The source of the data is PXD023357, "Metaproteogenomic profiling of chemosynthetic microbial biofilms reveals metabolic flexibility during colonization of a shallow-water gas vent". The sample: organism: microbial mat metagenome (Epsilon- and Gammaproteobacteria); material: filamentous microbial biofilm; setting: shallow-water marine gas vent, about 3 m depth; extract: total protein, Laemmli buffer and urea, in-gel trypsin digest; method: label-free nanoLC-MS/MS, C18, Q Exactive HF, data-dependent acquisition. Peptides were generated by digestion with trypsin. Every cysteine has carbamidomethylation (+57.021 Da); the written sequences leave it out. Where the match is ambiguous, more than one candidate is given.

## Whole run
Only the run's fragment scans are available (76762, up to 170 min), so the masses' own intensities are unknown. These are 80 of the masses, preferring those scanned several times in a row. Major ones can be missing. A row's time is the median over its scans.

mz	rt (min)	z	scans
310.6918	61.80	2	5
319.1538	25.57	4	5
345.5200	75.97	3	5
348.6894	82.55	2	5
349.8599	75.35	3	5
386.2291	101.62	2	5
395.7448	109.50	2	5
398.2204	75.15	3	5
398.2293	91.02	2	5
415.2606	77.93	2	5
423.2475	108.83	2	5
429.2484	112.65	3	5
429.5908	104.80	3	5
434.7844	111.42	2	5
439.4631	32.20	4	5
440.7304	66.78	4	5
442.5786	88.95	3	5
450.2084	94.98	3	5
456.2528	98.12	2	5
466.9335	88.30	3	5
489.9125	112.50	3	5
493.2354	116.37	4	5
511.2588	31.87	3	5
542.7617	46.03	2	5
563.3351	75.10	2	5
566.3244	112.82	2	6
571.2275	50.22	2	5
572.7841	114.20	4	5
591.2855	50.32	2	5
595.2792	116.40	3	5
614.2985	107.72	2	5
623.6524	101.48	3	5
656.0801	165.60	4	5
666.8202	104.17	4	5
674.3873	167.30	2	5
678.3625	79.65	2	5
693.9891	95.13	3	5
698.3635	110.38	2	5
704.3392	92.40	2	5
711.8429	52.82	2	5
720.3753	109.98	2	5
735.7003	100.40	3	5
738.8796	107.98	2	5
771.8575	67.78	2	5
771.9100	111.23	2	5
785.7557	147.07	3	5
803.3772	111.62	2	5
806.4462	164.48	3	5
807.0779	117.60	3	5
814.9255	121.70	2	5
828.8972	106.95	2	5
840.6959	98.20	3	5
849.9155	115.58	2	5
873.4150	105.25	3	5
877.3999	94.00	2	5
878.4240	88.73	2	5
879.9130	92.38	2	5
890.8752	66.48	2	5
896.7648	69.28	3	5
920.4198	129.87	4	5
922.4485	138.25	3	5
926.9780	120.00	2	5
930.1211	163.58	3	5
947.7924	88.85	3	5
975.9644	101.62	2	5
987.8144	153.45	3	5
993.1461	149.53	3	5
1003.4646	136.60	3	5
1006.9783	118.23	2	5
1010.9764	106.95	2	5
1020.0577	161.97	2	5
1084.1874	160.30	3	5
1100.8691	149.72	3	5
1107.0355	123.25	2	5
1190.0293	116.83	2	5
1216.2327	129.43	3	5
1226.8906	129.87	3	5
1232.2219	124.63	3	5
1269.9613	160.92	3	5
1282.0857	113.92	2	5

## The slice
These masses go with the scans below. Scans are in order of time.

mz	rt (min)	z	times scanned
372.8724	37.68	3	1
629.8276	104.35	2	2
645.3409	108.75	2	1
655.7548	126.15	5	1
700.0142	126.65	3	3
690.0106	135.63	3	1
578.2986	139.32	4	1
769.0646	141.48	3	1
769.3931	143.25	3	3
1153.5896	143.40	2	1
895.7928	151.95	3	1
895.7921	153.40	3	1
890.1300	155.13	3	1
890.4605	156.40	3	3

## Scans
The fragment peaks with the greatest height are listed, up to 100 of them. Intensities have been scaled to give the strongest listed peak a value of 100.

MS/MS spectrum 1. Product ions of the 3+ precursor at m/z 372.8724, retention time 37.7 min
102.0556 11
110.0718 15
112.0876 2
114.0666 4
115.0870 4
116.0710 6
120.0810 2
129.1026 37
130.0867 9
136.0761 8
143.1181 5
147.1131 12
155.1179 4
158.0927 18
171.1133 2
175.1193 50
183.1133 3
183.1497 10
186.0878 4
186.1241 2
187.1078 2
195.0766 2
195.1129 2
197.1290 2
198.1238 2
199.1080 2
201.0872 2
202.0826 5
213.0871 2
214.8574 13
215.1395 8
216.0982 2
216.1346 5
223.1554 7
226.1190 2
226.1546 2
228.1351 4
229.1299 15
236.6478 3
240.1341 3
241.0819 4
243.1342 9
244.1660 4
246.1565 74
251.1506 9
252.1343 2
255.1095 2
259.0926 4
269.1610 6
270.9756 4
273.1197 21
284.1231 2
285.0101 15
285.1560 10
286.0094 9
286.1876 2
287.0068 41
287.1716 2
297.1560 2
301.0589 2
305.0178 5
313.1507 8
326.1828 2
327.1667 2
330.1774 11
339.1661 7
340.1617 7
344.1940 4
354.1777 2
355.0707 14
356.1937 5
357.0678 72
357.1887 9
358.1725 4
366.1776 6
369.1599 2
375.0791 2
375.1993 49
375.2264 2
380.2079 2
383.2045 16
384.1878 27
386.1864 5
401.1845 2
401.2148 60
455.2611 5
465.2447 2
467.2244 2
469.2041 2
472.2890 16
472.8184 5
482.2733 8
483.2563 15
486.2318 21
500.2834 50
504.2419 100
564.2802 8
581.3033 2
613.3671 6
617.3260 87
Peptide call: KSNAVIEEAR
P(correct): 99%
Other possibilities: none found
Fragment assignments: 175.1193 = y1, 246.1565 = y2, 375.1993 = y3, 504.2419 = y4, 617.3260 = y5, 216.1346 = b2, 330.1774 = b3, 401.2148 = b4, 500.2834 = b5, 613.3671 = b6, 158.0927 = y1-NH3, 229.1299 = y2-NH3, 357.1887 = y3-H2O, 358.1725 = y3-NH3, 486.2318 = y4-H2O, 198.1238 = b2-H2O, 199.1080 = b2-NH3, 313.1507 = b3-NH3, 383.2045 = b4-H2O, 384.1878 = b4-NH3, 482.2733 = b5-H2O, 483.2563 = b5-NH3, 472.2890 = a5, 143.1181 = internal-AV-CO, 171.1133 = internal-AV, 186.0878 = internal-NA, 201.0872 = internal-EA, 202.0826 = internal-SN, 215.1395 = internal-IE-CO, 241.0819 = internal-EE-H2O, 243.1342 = internal-IE, 255.1095 = internal-SNA-H2O, 259.0926 = internal-EE, 273.1197 = internal-SNA, 285.1560 = internal-NAV, 102.0556 = imm E, 112.0876 = imm R-NH3

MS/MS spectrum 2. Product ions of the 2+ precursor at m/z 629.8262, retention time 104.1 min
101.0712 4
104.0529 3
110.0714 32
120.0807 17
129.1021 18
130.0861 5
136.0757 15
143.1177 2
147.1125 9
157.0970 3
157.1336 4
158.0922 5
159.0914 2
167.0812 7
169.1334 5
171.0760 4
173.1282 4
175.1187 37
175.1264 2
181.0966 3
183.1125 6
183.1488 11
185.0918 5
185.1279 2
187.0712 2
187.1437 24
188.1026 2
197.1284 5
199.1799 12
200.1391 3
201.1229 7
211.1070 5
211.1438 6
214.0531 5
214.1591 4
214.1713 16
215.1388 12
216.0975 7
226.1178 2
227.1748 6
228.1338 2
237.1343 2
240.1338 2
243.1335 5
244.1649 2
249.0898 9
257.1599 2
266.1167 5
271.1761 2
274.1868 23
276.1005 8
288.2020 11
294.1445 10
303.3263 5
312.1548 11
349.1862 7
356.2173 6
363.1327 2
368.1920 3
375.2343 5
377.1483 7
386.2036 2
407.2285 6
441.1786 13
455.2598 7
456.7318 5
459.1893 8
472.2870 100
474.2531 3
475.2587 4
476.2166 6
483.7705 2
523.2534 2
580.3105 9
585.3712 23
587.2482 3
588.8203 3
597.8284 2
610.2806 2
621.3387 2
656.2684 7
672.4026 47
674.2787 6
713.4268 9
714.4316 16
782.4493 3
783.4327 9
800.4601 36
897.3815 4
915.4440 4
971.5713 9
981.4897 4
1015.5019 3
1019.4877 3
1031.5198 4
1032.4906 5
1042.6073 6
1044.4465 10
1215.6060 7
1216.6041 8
Peptide call: [-17.0265]-QVTM[+15.9949]QSLPSIR
P(correct): 99%
Other possibilities: none found
Fragment assignments: 175.1187 = y1, 288.2020 = y2, 375.2343 = y3, 472.2870 = y4, 585.3712 = y5, 672.4026 = y6, 800.4601 = y7, 474.2531 = y8++, 211.1070 = b2, 312.1548 = b3, 459.1893 = b4, 587.2482 = b5, 674.2787 = b6, 158.0922 = y1-NH3, 271.1761 = y2-NH3, 455.2598 = y4-NH3, 782.4493 = y7-H2O, 783.4327 = y7-NH3, 1031.5198 = y9-NH3, 294.1445 = b3-H2O, 441.1786 = b4-H2O, 523.2534 = b5-CH4SO, 610.2806 = b6-CH4SO, 656.2684 = b6-H2O, 183.1125 = a2, 597.8284 = p-CH4SO++, 157.0970 = internal-PS-CO, 167.0812 = internal-PS-H2O, 173.1282 = internal-VT-CO, 183.1488 = internal-LP-CO, 185.0918 = internal-PS, 188.1026 = internal-QS-CO, 201.1229 = internal-VT, 211.1438 = internal-LP, 216.0975 = internal-QS, 249.0898 = internal-TM[+15.9949], 276.1005 = internal-M[+15.9949]Q, 363.1327 = internal-M[+15.9949]QS, 377.1483 = internal-TM[+15.9949]Q, 476.2166 = internal-VTM[+15.9949]Q, 101.0712 = imm Q, 104.0529 = imm M

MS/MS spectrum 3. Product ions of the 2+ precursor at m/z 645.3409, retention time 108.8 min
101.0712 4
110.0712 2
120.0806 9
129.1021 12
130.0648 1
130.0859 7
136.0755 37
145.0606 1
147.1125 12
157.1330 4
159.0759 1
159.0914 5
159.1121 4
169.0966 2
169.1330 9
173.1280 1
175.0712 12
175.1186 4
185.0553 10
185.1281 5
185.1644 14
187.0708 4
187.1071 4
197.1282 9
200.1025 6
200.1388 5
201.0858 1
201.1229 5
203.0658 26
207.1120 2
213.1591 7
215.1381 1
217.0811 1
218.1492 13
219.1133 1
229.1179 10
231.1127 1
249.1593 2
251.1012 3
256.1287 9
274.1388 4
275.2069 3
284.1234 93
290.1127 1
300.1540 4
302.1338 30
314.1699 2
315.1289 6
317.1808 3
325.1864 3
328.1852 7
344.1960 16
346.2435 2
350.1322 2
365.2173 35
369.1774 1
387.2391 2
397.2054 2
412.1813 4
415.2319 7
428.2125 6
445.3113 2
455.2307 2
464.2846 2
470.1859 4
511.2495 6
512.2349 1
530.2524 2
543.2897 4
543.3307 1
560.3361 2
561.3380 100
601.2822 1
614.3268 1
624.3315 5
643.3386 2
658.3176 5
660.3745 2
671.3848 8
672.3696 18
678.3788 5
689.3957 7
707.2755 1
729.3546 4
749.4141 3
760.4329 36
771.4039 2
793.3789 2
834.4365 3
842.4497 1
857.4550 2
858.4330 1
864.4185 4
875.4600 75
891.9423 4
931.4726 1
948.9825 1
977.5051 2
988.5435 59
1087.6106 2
Peptide call: DSVLDAQPVFAK
P(correct): 99%
Other possibilities: none found
Fragment assignments: 147.1125 = y1, 218.1492 = y2, 365.2173 = y3, 464.2846 = y4, 561.3380 = y5, 689.3957 = y6, 760.4329 = y7, 875.4600 = y8, 988.5435 = y9, 1087.6106 = y10, 203.0658 = b2, 302.1338 = b3, 601.2822 = b6, 129.1021 = y1-H2O, 130.0859 = y1-NH3, 200.1388 = y2-H2O, 201.1229 = y2-NH3, 672.3696 = y6-NH3, 857.4550 = y8-H2O, 858.4330 = y8-NH3, 185.0553 = b2-H2O, 284.1234 = b3-H2O, 397.2054 = b4-H2O, 512.2349 = b5-H2O, 175.0712 = a2, 274.1388 = a3, 159.0759 = internal-DA-CO, 159.1121 = internal-SV-CO, 169.0966 = internal-SV-H2O, 169.1330 = internal-PV-CO, 185.1644 = internal-VL-CO, 187.0708 = internal-DA, 187.1071 = internal-SV, 197.1282 = internal-PV, 200.1025 = internal-AQ, 213.1591 = internal-VL, 219.1133 = internal-FA, 229.1179 = internal-LD, 300.1540 = internal-LDA, 315.1289 = internal-DAQ, 325.1864 = internal-QPV, 328.1852 = internal-VLD, 344.1960 = internal-PVF, 412.1813 = internal-DAQP, 415.2319 = internal-PVFA, 428.2125 = internal-LDAQ, 101.0712 = imm Q, 120.0806 = imm F

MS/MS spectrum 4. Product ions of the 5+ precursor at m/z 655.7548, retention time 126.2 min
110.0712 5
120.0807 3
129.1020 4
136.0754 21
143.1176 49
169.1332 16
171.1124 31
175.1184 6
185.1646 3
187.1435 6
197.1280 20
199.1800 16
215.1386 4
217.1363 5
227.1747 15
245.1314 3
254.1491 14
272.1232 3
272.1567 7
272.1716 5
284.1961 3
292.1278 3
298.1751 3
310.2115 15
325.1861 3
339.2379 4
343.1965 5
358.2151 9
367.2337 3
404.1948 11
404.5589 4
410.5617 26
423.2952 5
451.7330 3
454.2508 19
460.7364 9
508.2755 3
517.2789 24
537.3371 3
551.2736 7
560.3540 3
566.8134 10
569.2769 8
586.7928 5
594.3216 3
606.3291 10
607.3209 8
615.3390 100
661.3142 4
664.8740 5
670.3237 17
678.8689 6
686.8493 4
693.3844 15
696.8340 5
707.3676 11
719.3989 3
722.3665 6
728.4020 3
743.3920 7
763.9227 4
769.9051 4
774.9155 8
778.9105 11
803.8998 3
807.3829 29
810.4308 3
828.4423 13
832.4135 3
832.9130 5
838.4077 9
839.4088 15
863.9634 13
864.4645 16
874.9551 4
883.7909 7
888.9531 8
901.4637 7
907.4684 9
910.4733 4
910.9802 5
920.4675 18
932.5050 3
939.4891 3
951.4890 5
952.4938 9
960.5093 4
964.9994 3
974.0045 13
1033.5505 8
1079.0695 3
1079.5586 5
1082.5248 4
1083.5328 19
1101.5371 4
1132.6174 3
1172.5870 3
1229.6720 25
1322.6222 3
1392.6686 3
Peptide call: no confident match

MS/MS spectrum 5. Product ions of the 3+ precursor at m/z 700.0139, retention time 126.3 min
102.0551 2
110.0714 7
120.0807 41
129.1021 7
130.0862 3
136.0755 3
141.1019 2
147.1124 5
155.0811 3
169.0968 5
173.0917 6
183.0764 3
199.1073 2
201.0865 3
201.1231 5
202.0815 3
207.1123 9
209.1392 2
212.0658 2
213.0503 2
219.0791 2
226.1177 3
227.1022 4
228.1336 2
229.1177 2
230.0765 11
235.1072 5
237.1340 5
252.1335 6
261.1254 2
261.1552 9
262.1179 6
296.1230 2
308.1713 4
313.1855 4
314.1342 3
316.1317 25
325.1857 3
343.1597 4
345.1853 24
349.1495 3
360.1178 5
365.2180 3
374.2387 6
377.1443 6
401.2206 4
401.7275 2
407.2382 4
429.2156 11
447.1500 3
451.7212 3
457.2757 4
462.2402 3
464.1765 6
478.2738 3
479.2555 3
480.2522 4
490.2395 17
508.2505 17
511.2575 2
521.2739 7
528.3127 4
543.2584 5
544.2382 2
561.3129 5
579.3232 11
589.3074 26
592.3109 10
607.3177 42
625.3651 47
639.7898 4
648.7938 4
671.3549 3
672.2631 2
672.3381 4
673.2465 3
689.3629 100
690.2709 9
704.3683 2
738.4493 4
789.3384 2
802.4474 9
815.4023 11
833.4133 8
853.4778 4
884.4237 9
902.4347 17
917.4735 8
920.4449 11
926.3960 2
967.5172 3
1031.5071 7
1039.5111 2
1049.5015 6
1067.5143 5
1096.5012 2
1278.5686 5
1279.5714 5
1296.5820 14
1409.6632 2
Peptide call: no reliable match

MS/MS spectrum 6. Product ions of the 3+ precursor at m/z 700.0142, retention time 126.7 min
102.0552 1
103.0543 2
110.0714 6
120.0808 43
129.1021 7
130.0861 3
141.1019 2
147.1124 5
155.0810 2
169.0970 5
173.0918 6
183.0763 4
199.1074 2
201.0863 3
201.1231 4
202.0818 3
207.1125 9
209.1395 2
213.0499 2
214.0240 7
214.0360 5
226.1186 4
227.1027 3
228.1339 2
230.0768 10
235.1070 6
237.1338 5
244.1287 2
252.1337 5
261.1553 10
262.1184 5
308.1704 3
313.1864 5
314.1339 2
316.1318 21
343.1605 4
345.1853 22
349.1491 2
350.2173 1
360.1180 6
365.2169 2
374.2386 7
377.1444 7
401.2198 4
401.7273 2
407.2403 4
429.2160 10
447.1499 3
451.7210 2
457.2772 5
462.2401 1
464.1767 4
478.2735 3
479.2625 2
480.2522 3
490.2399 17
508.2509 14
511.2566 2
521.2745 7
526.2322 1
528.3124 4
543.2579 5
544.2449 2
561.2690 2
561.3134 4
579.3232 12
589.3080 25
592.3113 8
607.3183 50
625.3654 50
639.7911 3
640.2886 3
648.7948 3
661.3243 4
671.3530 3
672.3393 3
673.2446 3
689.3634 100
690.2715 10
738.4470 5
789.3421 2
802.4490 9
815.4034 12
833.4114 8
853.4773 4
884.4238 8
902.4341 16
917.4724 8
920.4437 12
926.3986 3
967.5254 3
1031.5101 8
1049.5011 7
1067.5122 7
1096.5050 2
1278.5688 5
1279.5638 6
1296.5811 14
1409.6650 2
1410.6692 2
Peptide call: no reliable match

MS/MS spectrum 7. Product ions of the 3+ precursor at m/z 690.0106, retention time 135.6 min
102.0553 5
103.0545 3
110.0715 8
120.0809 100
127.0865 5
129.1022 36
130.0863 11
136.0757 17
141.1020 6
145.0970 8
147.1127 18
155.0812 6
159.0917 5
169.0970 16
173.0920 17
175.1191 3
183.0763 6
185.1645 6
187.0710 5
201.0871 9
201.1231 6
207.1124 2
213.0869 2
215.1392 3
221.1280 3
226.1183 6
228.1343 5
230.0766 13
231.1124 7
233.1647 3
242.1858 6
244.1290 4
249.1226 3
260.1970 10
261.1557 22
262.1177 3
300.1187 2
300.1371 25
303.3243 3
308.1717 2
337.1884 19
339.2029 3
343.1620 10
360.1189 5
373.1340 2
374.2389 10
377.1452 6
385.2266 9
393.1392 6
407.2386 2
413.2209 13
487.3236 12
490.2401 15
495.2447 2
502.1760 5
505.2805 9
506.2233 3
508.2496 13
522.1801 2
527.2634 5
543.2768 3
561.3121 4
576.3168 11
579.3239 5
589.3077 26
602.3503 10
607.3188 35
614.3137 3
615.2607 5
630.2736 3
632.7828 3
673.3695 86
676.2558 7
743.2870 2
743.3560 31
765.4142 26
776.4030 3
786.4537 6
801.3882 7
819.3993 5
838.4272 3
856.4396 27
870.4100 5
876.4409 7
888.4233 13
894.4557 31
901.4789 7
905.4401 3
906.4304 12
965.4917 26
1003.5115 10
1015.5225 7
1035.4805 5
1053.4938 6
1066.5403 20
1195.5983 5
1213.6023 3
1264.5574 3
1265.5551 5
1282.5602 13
Peptide call: EAGIHVPDSFNDLPAMINK
P(correct): 99%
Other possibilities: none found
Fragment assignments: 147.1127 = y1, 261.1557 = y2, 374.2389 = y3, 505.2805 = y4, 576.3168 = y5, 673.3695 = y6, 337.1884 = y6++, 786.4537 = y7, 901.4789 = y8, 1015.5225 = y9, 201.0871 = b2, 508.2496 = b5, 607.3188 = b6, 819.3993 = b8, 906.4304 = b9, 1053.4938 = b10, 1282.5602 = b12, 129.1022 = y1-H2O, 130.0863 = y1-NH3, 244.1290 = y2-NH3, 183.0763 = b2-H2O, 490.2401 = b5-H2O, 589.3077 = b6-H2O, 801.3882 = b8-H2O, 888.4233 = b9-H2O, 1035.4805 = b10-H2O, 1264.5574 = b12-H2O, 632.7828 = b12-H2O++, 102.0553 = a1, 173.0920 = a2, 579.3239 = a6, 141.1020 = internal-PA-CO, 169.0970 = internal-PA, 213.0869 = internal-PD, 228.1343 = internal-IN, 230.0766 = internal-ND, 262.1177 = internal-FN, 300.1187 = internal-PDS, 300.1371 = internal-PAM, 308.1717 = internal-GIH, 343.1620 = internal-NDL, 377.1452 = internal-FND, 407.2386 = internal-GIHV, 413.2209 = internal-LPAM, 527.2634 = internal-PAMIN, 676.2558 = internal-PDSFND, 110.0715 = imm H, 120.0809 = imm F

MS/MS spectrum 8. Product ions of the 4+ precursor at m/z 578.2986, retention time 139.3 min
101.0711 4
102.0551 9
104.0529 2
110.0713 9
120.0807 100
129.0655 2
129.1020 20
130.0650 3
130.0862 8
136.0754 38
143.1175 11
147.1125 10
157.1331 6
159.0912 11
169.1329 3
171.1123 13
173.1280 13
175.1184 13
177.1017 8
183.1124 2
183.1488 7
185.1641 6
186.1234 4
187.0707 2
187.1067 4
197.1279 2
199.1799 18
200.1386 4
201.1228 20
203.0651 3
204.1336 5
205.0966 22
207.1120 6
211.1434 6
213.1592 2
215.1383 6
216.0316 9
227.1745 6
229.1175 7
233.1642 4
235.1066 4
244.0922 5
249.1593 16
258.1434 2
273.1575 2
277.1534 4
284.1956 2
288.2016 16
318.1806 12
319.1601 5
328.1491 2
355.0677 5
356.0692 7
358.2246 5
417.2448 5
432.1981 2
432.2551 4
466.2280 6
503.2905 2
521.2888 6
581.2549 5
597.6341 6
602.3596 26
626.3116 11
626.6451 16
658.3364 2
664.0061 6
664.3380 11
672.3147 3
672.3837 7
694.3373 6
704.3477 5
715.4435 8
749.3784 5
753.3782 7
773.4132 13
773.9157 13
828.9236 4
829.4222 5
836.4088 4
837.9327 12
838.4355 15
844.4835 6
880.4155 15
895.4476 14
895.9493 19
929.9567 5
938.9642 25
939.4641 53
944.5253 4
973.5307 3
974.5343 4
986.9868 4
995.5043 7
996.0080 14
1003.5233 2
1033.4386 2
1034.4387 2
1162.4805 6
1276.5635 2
Peptide call: FGLLSDESDRTLEEIGKELR as its M+3 isotope
P(correct): 90%
Other possibilities: none found
Fragment assignments: 175.1184 = y1, 288.2016 = y2, 417.2448 = y3, 602.3596 = y5, 715.4435 = y6, 358.2246 = y6++, 844.4835 = y7, 973.5307 = y8, 672.3837 = y11++, 773.4132 = y13++, 837.9327 = y14++, 895.4476 = y15++, 938.9642 = y16++, 626.3116 = y16+++, 995.5043 = y17++, 664.0061 = y17+++, 205.0966 = b2, 318.1806 = b3, 828.9236 = y14-H2O++, 829.4222 = y14-NH3++, 929.9567 = y16-H2O++, 986.9868 = y17-NH3++, 177.1017 = a2, 284.1956 = internal-GLL, 102.0551 = imm E, 120.0807 = imm F, 626.6451 = y16+++ isotope, 664.3380 = y17+++ isotope, 773.9157 = y13++ isotope, 838.4355 = y14++ isotope, 895.9493 = y15++ isotope, 939.4641 = y16++ isotope, 974.5343 = y8 isotope, 996.0080 = y17++ isotope

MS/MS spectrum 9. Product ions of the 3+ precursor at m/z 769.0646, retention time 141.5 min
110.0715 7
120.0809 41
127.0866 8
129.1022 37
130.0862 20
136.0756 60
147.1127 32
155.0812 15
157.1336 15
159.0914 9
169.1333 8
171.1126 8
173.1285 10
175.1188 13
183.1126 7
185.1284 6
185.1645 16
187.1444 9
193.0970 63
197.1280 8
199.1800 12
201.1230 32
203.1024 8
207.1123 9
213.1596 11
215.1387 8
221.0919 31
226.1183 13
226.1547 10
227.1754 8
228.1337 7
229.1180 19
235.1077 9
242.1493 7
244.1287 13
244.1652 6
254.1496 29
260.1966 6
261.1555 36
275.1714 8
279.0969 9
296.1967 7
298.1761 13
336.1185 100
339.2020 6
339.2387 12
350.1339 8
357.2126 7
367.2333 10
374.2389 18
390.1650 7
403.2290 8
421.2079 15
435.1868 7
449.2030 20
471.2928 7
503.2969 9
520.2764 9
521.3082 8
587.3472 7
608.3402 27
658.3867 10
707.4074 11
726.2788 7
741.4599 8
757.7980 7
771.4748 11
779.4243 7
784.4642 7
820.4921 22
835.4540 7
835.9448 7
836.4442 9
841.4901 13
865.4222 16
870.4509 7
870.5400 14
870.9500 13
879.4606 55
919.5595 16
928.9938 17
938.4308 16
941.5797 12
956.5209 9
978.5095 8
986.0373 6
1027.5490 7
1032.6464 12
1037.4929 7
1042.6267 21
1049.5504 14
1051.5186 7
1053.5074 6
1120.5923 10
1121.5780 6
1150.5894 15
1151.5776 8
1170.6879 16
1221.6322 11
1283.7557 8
Peptide call: GYDLVSNGTDNHLVLVSFLNK
P(correct): 99%
Other possibilities: none found
Fragment assignments: 147.1127 = y1, 261.1555 = y2, 374.2389 = y3, 521.3082 = y4, 608.3402 = y5, 707.4074 = y6, 820.4921 = y7, 919.5595 = y8, 1032.6464 = y9, 1283.7557 = y11, 835.9448 = y15++, 879.4606 = y16++, 928.9938 = y17++, 221.0919 = b2, 336.1185 = b3, 449.2030 = b4, 129.1022 = y1-H2O, 130.0862 = y1-NH3, 244.1287 = y2-NH3, 357.2126 = y3-NH3, 503.2969 = y4-H2O, 870.4509 = y16-H2O++, 870.9500 = y16-NH3++, 193.0970 = a2, 421.2079 = a4, 185.1645 = internal-LV-CO, 201.1230 = internal-DL-CO, 207.1123 = internal-SF-CO, 213.1596 = internal-LV, 228.1337 = internal-LN, 229.1180 = internal-DL, 235.1077 = internal-SF, 279.0969 = internal-YD, 110.0715 = imm H, 120.0809 = imm F, 136.0756 = imm Y, 836.4442 = y15++ isotope

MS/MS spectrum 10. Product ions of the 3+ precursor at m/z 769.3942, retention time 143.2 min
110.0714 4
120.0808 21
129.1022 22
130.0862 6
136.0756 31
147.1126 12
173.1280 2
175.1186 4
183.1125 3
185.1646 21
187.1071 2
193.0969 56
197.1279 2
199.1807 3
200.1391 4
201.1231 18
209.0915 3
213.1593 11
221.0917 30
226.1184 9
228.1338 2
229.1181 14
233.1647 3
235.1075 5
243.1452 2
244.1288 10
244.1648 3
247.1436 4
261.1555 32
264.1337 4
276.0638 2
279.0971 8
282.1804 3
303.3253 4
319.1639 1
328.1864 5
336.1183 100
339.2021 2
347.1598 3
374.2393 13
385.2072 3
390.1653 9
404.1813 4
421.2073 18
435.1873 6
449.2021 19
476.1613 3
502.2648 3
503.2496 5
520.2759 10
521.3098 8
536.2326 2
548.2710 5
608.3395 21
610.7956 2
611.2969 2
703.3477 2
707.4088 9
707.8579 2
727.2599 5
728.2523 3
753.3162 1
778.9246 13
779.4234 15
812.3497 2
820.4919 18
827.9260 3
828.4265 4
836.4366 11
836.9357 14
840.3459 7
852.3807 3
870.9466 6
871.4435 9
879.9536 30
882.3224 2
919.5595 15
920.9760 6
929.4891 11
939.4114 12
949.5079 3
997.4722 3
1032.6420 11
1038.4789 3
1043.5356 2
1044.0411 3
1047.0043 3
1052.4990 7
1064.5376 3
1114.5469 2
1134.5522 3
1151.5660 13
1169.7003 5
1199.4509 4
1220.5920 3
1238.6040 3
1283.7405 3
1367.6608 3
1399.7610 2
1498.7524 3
Compared with scan 9, this peptide measures about 0.99 Da heavier. The peaks in common include scan 9's y3, y4, y5, y6, y7, y8, y9 and y11. Shifted by that mass, divided by the ion's charge: scan 9's y15++ to 836.4366, y16++ to 879.9536, y17++ to 929.4891.
Peptide call: GYDLVSN[+0.9840]GTDNHLVLVSFLNK
P(correct): 90%
Other possibilities: GYDLVSNGTDN[+0.9840]HLVLVSFLNK (5%)
These differ only in where the modification sits.
Fragment assignments (best match): 147.1126 = y1, 261.1555 = y2, 374.2393 = y3, 521.3098 = y4, 608.3395 = y5, 707.4088 = y6, 820.4919 = y7, 919.5595 = y8, 1032.6420 = y9, 1169.7003 = y10, 1283.7405 = y11, 778.9246 = y14++, 836.4366 = y15++, 879.9536 = y16++, 929.4891 = y17++, 1043.5356 = y19++, 221.0917 = b2, 336.1183 = b3, 449.2021 = b4, 548.2710 = b5, 129.1022 = y1-H2O, 130.0862 = y1-NH3, 243.1452 = y2-H2O, 244.1288 = y2-NH3, 827.9260 = y15-NH3++, 870.9466 = y16-H2O++, 871.4435 = y16-NH3++, 920.9760 = y17-NH3++, 193.0969 = a2, 421.2073 = a4, 520.2759 = a5, 185.1646 = internal-LV-CO, 187.1071 = internal-VS, 200.1391 = internal-LN-CO, 201.1231 = internal-DL-CO, 213.1593 = internal-LV, 228.1338 = internal-LN, 229.1181 = internal-DL, 235.1075 = internal-SF, 279.0971 = internal-YD, 328.1864 = internal-DLV, 110.0714 = imm H, 120.0808 = imm F, 136.0756 = imm Y, 779.4234 = y14++ isotope, 828.4265 = y15-NH3++ isotope, 836.9357 = y15++ isotope, 1044.0411 = y19++ isotope

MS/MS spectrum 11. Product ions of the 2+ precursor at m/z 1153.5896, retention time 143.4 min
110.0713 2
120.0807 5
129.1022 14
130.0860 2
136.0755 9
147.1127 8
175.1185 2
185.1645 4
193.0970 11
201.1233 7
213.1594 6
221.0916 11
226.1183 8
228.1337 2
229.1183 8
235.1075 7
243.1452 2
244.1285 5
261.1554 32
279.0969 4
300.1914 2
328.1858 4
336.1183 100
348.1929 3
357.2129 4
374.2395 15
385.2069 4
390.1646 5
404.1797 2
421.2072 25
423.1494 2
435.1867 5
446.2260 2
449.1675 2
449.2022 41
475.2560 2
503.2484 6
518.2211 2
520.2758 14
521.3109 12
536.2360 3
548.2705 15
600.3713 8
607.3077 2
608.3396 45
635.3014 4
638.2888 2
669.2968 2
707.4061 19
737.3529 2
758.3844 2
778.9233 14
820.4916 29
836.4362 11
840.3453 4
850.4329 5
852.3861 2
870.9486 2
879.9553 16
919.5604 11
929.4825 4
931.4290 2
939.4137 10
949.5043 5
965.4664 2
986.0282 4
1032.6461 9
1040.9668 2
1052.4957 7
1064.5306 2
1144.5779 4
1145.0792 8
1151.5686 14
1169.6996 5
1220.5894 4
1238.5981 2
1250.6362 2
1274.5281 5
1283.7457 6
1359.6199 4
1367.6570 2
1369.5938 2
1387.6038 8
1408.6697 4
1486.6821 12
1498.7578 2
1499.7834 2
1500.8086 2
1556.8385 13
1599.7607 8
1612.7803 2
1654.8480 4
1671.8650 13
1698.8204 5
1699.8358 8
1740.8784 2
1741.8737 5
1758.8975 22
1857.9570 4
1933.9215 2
Same neutral mass as scan 10, at another charge and at about the same time. Shared peaks include scan 10's y8, y9, y10, y11, y14++, y15++, y16++ and y17++.
Peptide call: GYDLVSN[+0.9840]GTDNHLVLVSFLNK
P(correct): 99%
Other possibilities: none found
Fragment assignments: 147.1127 = y1, 261.1554 = y2, 374.2395 = y3, 521.3109 = y4, 608.3396 = y5, 707.4061 = y6, 820.4916 = y7, 919.5604 = y8, 1032.6461 = y9, 1169.6996 = y10, 1283.7457 = y11, 1556.8385 = y14, 778.9233 = y14++, 1671.8650 = y15, 836.4362 = y15++, 1758.8975 = y16, 879.9553 = y16++, 1857.9570 = y17, 929.4825 = y17++, 986.0282 = y18++, 221.0916 = b2, 336.1183 = b3, 449.2022 = b4, 548.2705 = b5, 635.3014 = b6, 1274.5281 = b12, 1387.6038 = b13, 1486.6821 = b14, 1599.7607 = b15, 1698.8204 = b16, 129.1022 = y1-H2O, 130.0860 = y1-NH3, 243.1452 = y2-H2O, 244.1285 = y2-NH3, 357.2129 = y3-NH3, 1654.8480 = y15-NH3, 1740.8784 = y16-H2O, 1741.8737 = y16-NH3, 870.9486 = y16-H2O++, 1369.5938 = b13-H2O, 193.0970 = a2, 421.2072 = a4, 520.2758 = a5, 607.3077 = a6, 1359.6199 = a13, 1144.5779 = p-H2O++, 1145.0792 = p-NH3++, 185.1645 = internal-LV-CO, 201.1233 = internal-DL-CO, 213.1594 = internal-LV, 228.1337 = internal-LN, 229.1183 = internal-DL, 235.1075 = internal-SF, 279.0969 = internal-YD, 300.1914 = internal-LVS, 328.1858 = internal-DLV, 348.1929 = internal-SFL, 110.0713 = imm H, 120.0807 = imm F, 136.0755 = imm Y, 1699.8358 = b16 isotope

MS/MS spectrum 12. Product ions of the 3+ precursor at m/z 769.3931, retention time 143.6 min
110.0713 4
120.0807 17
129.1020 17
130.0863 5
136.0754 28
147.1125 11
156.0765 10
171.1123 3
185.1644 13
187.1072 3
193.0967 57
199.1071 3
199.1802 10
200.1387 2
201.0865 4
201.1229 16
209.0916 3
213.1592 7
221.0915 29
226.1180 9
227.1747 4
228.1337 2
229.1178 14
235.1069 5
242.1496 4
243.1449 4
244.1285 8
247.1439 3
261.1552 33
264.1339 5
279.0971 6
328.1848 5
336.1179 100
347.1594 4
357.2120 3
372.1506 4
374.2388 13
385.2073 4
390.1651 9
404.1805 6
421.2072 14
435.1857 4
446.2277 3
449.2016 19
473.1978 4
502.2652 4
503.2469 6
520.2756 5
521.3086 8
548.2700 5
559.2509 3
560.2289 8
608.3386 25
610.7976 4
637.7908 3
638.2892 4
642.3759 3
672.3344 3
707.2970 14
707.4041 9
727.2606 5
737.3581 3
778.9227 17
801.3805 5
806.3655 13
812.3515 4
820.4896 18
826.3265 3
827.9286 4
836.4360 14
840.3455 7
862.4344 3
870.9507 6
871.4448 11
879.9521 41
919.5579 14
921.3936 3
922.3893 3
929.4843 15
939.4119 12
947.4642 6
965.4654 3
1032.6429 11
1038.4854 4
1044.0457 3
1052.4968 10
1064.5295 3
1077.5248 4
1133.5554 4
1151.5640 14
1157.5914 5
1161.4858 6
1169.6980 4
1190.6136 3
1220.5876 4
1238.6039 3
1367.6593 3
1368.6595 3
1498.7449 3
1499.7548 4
Same precursor as scan 10 and at about the same time. The peaks in common include scan 10's y7, y8, y9, y10, y14++, y15++, y16++ and y17++.
Peptide call: GYDLVSN[+0.9840]GTDNHLVLVSFLNK
P(correct): 98%
Other possibilities: none found
Fragment assignments: 147.1125 = y1, 261.1552 = y2, 374.2388 = y3, 521.3086 = y4, 608.3386 = y5, 707.4041 = y6, 820.4896 = y7, 919.5579 = y8, 1032.6429 = y9, 1169.6980 = y10, 642.3759 = y11++, 778.9227 = y14++, 836.4360 = y15++, 879.9521 = y16++, 929.4843 = y17++, 221.0915 = b2, 336.1179 = b3, 449.2016 = b4, 548.2700 = b5, 129.1020 = y1-H2O, 130.0863 = y1-NH3, 243.1449 = y2-H2O, 244.1285 = y2-NH3, 357.2120 = y3-NH3, 827.9286 = y15-NH3++, 870.9507 = y16-H2O++, 871.4448 = y16-NH3++, 193.0967 = a2, 421.2072 = a4, 520.2756 = a5, 185.1644 = internal-LV-CO, 187.1072 = internal-VS, 200.1387 = internal-LN-CO, 201.1229 = internal-DL-CO, 213.1592 = internal-LV, 228.1337 = internal-LN, 229.1178 = internal-DL, 235.1069 = internal-SF, 279.0971 = internal-YD, 328.1848 = internal-DLV, 110.0713 = imm H, 120.0807 = imm F, 136.0754 = imm Y

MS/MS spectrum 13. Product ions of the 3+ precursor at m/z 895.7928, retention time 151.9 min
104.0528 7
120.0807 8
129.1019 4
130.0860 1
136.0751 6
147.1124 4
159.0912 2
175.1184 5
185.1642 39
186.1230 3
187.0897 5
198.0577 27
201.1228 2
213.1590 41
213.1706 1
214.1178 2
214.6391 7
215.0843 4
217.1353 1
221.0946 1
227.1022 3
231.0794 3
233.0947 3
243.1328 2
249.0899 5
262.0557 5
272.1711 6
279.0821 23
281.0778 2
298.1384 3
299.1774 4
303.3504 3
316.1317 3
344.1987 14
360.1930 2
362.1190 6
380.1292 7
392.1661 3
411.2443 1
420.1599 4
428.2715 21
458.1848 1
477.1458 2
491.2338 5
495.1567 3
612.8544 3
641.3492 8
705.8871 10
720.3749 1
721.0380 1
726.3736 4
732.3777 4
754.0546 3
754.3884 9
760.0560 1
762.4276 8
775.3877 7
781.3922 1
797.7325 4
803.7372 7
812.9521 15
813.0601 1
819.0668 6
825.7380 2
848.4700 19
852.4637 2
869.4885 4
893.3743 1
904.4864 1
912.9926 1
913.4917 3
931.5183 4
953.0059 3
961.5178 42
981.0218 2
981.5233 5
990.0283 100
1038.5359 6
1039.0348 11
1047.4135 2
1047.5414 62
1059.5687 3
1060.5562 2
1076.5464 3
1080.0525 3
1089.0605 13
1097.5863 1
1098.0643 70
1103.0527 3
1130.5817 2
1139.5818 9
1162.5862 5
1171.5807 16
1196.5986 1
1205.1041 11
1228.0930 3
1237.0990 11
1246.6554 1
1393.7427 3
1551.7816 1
Peptide call: VIMM[+15.9949]TN[+0.9840]GPDATIGEILEVNLERPR
P(correct): 90%
Other possibilities: none found
Fragment assignments: 175.1184 = y1, 272.1711 = y2, 428.2715 = y3, 214.6391 = y3++, 912.9926 = y16++, 961.5178 = y17++, 990.0283 = y18++, 1047.5414 = y19++, 1098.0643 = y20++, 1171.5807 = y21++, 781.3922 = y21+++, 1237.0990 = y22++, 213.1590 = b2, 344.1987 = b3, 491.2338 = b4, 411.2443 = y3-NH3, 904.4864 = y16-NH3++, 953.0059 = y17-NH3++, 981.0218 = y18-H2O++, 981.5233 = y18-NH3++, 1038.5359 = y19-H2O++, 1039.0348 = y19-NH3++, 1089.0605 = y20-H2O++, 1139.5818 = y21-CH4SO++, 1162.5862 = y21-H2O++, 1205.1041 = y22-CH4SO++, 1228.0930 = y22-H2O++, 185.1642 = a2, 186.1230 = internal-VN-CO, 214.1178 = internal-VN, 221.0946 = internal-M[+15.9949]T-CO, 231.0794 = internal-M[+15.9949]T-H2O, 243.1328 = internal-EI, 249.0899 = internal-M[+15.9949]T, 279.0821 = internal-MM[+15.9949], 362.1190 = internal-MM[+15.9949]T-H2O, 380.1292 = internal-MM[+15.9949]T, 392.1661 = internal-IMM[+15.9949], 495.1567 = internal-MM[+15.9949]TN[+0.9840], 104.0528 = imm M

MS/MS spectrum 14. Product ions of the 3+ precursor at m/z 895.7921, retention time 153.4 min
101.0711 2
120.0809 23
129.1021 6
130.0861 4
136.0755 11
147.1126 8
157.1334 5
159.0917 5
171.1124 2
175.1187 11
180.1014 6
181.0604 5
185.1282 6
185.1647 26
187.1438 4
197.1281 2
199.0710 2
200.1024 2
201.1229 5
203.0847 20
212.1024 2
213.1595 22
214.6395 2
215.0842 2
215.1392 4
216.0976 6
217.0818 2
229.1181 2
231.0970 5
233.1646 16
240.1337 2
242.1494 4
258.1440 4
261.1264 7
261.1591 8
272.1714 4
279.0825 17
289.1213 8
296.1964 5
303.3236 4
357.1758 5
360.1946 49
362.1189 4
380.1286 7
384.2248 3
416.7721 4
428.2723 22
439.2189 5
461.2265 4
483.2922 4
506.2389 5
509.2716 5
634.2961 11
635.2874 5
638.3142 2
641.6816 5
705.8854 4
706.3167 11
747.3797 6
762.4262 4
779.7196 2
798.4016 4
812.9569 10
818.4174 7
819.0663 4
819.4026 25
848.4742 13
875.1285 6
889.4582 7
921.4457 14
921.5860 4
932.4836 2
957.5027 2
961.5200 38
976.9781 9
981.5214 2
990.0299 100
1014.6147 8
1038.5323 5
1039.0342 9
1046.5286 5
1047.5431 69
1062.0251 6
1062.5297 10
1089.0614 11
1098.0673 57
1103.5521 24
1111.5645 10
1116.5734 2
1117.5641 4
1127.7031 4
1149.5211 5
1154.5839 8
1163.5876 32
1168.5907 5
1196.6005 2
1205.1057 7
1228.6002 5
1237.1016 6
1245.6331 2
The same precursor as scan 13. A modification may sit on another residue here, which would move the fragments between the two sites. Shared peaks include that scan's y2, y3, y3++, y17++, y18++, y19++, y20++ and y22++.
Peptide call: VIM[+15.9949]MTN[+0.9840]GPDATIGEILEVNLERPR
P(correct): 90%
Other possibilities: none found
Fragment assignments: 175.1187 = y1, 272.1714 = y2, 428.2723 = y3, 214.6395 = y3++, 961.5200 = y17++, 990.0299 = y18++, 1047.5431 = y19++, 1098.0673 = y20++, 1163.5876 = y21++, 1237.1016 = y22++, 213.1595 = b2, 360.1946 = b3, 981.5214 = y18-NH3++, 1038.5323 = y19-H2O++, 1039.0342 = y19-NH3++, 1089.0614 = y20-H2O++, 1154.5839 = y21-H2O++, 1205.1057 = y22-CH4SO++, 1228.6002 = y22-NH3++, 296.1964 = b3-CH4SO, 185.1647 = a2, 171.1124 = internal-IG, 187.1438 = internal-TI-CO, 197.1281 = internal-TI-H2O, 199.0710 = internal-TN[+0.9840]-H2O, 201.1229 = internal-EV-CO, 215.1392 = internal-TI, 217.0818 = internal-TN[+0.9840], 229.1181 = internal-EV, 261.1264 = internal-IM[+15.9949], 279.0825 = internal-M[+15.9949]M, 357.1758 = internal-NLE, 362.1189 = internal-M[+15.9949]MT-H2O, 380.1286 = internal-M[+15.9949]MT

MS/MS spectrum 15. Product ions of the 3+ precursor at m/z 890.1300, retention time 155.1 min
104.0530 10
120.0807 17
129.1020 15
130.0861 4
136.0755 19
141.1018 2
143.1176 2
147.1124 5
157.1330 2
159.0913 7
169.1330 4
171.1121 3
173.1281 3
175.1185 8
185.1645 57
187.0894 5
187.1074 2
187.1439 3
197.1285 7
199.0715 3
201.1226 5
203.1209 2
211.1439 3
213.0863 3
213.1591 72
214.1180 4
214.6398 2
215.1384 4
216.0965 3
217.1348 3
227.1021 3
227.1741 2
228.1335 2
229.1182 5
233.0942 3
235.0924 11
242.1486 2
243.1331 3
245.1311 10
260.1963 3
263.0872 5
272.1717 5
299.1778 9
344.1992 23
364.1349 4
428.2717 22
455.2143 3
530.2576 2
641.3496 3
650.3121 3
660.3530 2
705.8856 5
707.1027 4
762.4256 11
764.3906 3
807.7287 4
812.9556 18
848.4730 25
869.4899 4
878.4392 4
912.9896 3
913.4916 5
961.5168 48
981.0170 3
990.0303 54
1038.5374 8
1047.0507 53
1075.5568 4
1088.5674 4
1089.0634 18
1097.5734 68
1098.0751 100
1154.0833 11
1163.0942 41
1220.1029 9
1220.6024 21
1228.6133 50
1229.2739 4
Against scan 14, this peptide measures about 16.99 Da lighter. Recurring here: scan 14's b2, y1, y2, y3, y3++, y17++ and y18++. Shifted by that mass, divided by the ion's charge: that scan's y22++ to 1228.6133.
Peptide call: VIMMTNGPDATIGEILEVNLERPR
P(correct): 90%
Other possibilities: none found
Fragment assignments: 175.1185 = y1, 272.1717 = y2, 428.2717 = y3, 214.6398 = y3++, 912.9896 = y16++, 961.5168 = y17++, 990.0303 = y18++, 1047.0507 = y19++, 1097.5734 = y20++, 1163.0942 = y21++, 1228.6133 = y22++, 213.1591 = b2, 344.1992 = b3, 981.0170 = y18-H2O++, 1038.5374 = y19-NH3++, 1088.5674 = y20-H2O++, 1089.0634 = y20-NH3++, 1154.0833 = y21-H2O++, 1220.1029 = y22-NH3++, 185.1645 = a2, 143.1176 = internal-IG-CO, 171.1121 = internal-IG, 187.1439 = internal-TI-CO, 197.1285 = internal-TI-H2O, 201.1226 = internal-EV-CO, 213.0863 = internal-PD, 214.1180 = internal-VN, 215.1384 = internal-TI, 216.0965 = internal-TN, 217.1348 = internal-IM-CO, 227.1741 = internal-IL, 228.1335 = internal-NL, 229.1182 = internal-EV, 233.0942 = internal-MT, 235.0924 = internal-MM-CO, 243.1331 = internal-EI, 245.1311 = internal-IM, 263.0872 = internal-MM, 364.1349 = internal-MMT, 104.0530 = imm M, 913.4916 = y16++ isotope, 1098.0751 = y20++ isotope, 1220.6024 = y22-NH3++ isotope

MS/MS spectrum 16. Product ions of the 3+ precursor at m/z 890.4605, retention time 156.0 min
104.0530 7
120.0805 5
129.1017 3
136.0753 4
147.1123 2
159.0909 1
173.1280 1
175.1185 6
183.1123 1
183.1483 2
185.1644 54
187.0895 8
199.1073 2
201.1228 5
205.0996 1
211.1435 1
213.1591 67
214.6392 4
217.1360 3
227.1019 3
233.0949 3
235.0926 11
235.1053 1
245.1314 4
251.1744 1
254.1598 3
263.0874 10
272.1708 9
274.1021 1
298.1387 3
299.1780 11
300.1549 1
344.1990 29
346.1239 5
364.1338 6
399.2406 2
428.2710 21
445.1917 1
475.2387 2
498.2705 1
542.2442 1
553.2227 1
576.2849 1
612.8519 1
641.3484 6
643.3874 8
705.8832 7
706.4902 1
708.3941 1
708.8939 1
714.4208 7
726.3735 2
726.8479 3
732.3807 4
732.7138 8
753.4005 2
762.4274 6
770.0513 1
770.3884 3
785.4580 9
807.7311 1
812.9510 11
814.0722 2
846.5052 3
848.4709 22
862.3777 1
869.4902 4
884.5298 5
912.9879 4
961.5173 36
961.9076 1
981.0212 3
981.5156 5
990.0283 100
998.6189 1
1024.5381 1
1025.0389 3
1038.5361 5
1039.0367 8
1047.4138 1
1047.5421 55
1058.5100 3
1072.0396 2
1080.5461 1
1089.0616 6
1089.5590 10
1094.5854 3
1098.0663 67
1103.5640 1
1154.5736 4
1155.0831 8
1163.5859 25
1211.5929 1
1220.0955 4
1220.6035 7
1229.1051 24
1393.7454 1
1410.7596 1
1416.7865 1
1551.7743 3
Compared with scan 15, this peptide measures about 0.99 Da heavier. The peaks in common include that scan's b3, y1, y2, y3, y3++, y16++, y17++ and y18++. Moved by the same mass, divided by the ion's charge: that scan's y19++ to 1047.5421, y20++ to 1098.0663, y21++ to 1163.5859, y22++ to 1229.1051.
Peptide call: VIMMTN[+0.9840]GPDATIGEILEVNLERPR
P(correct): 90%
Other possibilities: none found
Fragment assignments: 175.1185 = y1, 272.1708 = y2, 428.2710 = y3, 214.6392 = y3++, 912.9879 = y16++, 961.5173 = y17++, 990.0283 = y18++, 1047.5421 = y19++, 1098.0663 = y20++, 1163.5859 = y21++, 1229.1051 = y22++, 213.1591 = b2, 344.1990 = b3, 475.2387 = b4, 576.2849 = b5, 254.1598 = y2-H2O, 498.2705 = y8-NH3++, 981.0212 = y18-H2O++, 981.5156 = y18-NH3++, 1038.5361 = y19-H2O++, 1039.0367 = y19-NH3++, 1089.0616 = y20-H2O++, 1089.5590 = y20-NH3++, 1154.5736 = y21-H2O++, 1220.0955 = y22-H2O++, 185.1644 = a2, 205.0996 = internal-MT-CO, 217.1360 = internal-IM-CO, 233.0949 = internal-MT, 235.0926 = internal-MM-CO, 245.1314 = internal-IM, 263.0874 = internal-MM, 274.1021 = internal-TN[+0.9840]G, 300.1549 = internal-IGE, 346.1239 = internal-MMT-H2O, 364.1338 = internal-MMT, 104.0530 = imm M, 1155.0831 = y21-H2O++ isotope, 1220.6035 = y22-H2O++ isotope

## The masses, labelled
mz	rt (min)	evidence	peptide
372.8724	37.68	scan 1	KSNAVIEEAR
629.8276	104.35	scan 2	[-17.0265]-QVTM[+15.9949]QSLPSIR
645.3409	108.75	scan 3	DSVLDAQPVFAK
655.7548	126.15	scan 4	unknown
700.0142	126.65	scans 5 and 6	unknown
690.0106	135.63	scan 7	EAGIHVPDSFNDLPAMINK
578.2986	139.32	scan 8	FGLLSDESDRTLEEIGKELR as its M+3 isotope
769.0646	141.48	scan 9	GYDLVSNGTDNHLVLVSFLNK
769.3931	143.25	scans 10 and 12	GYDLVSN[+0.9840]GTDNHLVLVSFLNK
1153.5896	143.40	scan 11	GYDLVSN[+0.9840]GTDNHLVLVSFLNK
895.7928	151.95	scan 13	VIMM[+15.9949]TN[+0.9840]GPDATIGEILEVNLERPR
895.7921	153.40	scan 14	VIM[+15.9949]MTN[+0.9840]GPDATIGEILEVNLERPR
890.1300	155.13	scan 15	VIMMTNGPDATIGEILEVNLERPR
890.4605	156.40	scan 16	VIMMTN[+0.9840]GPDATIGEILEVNLERPR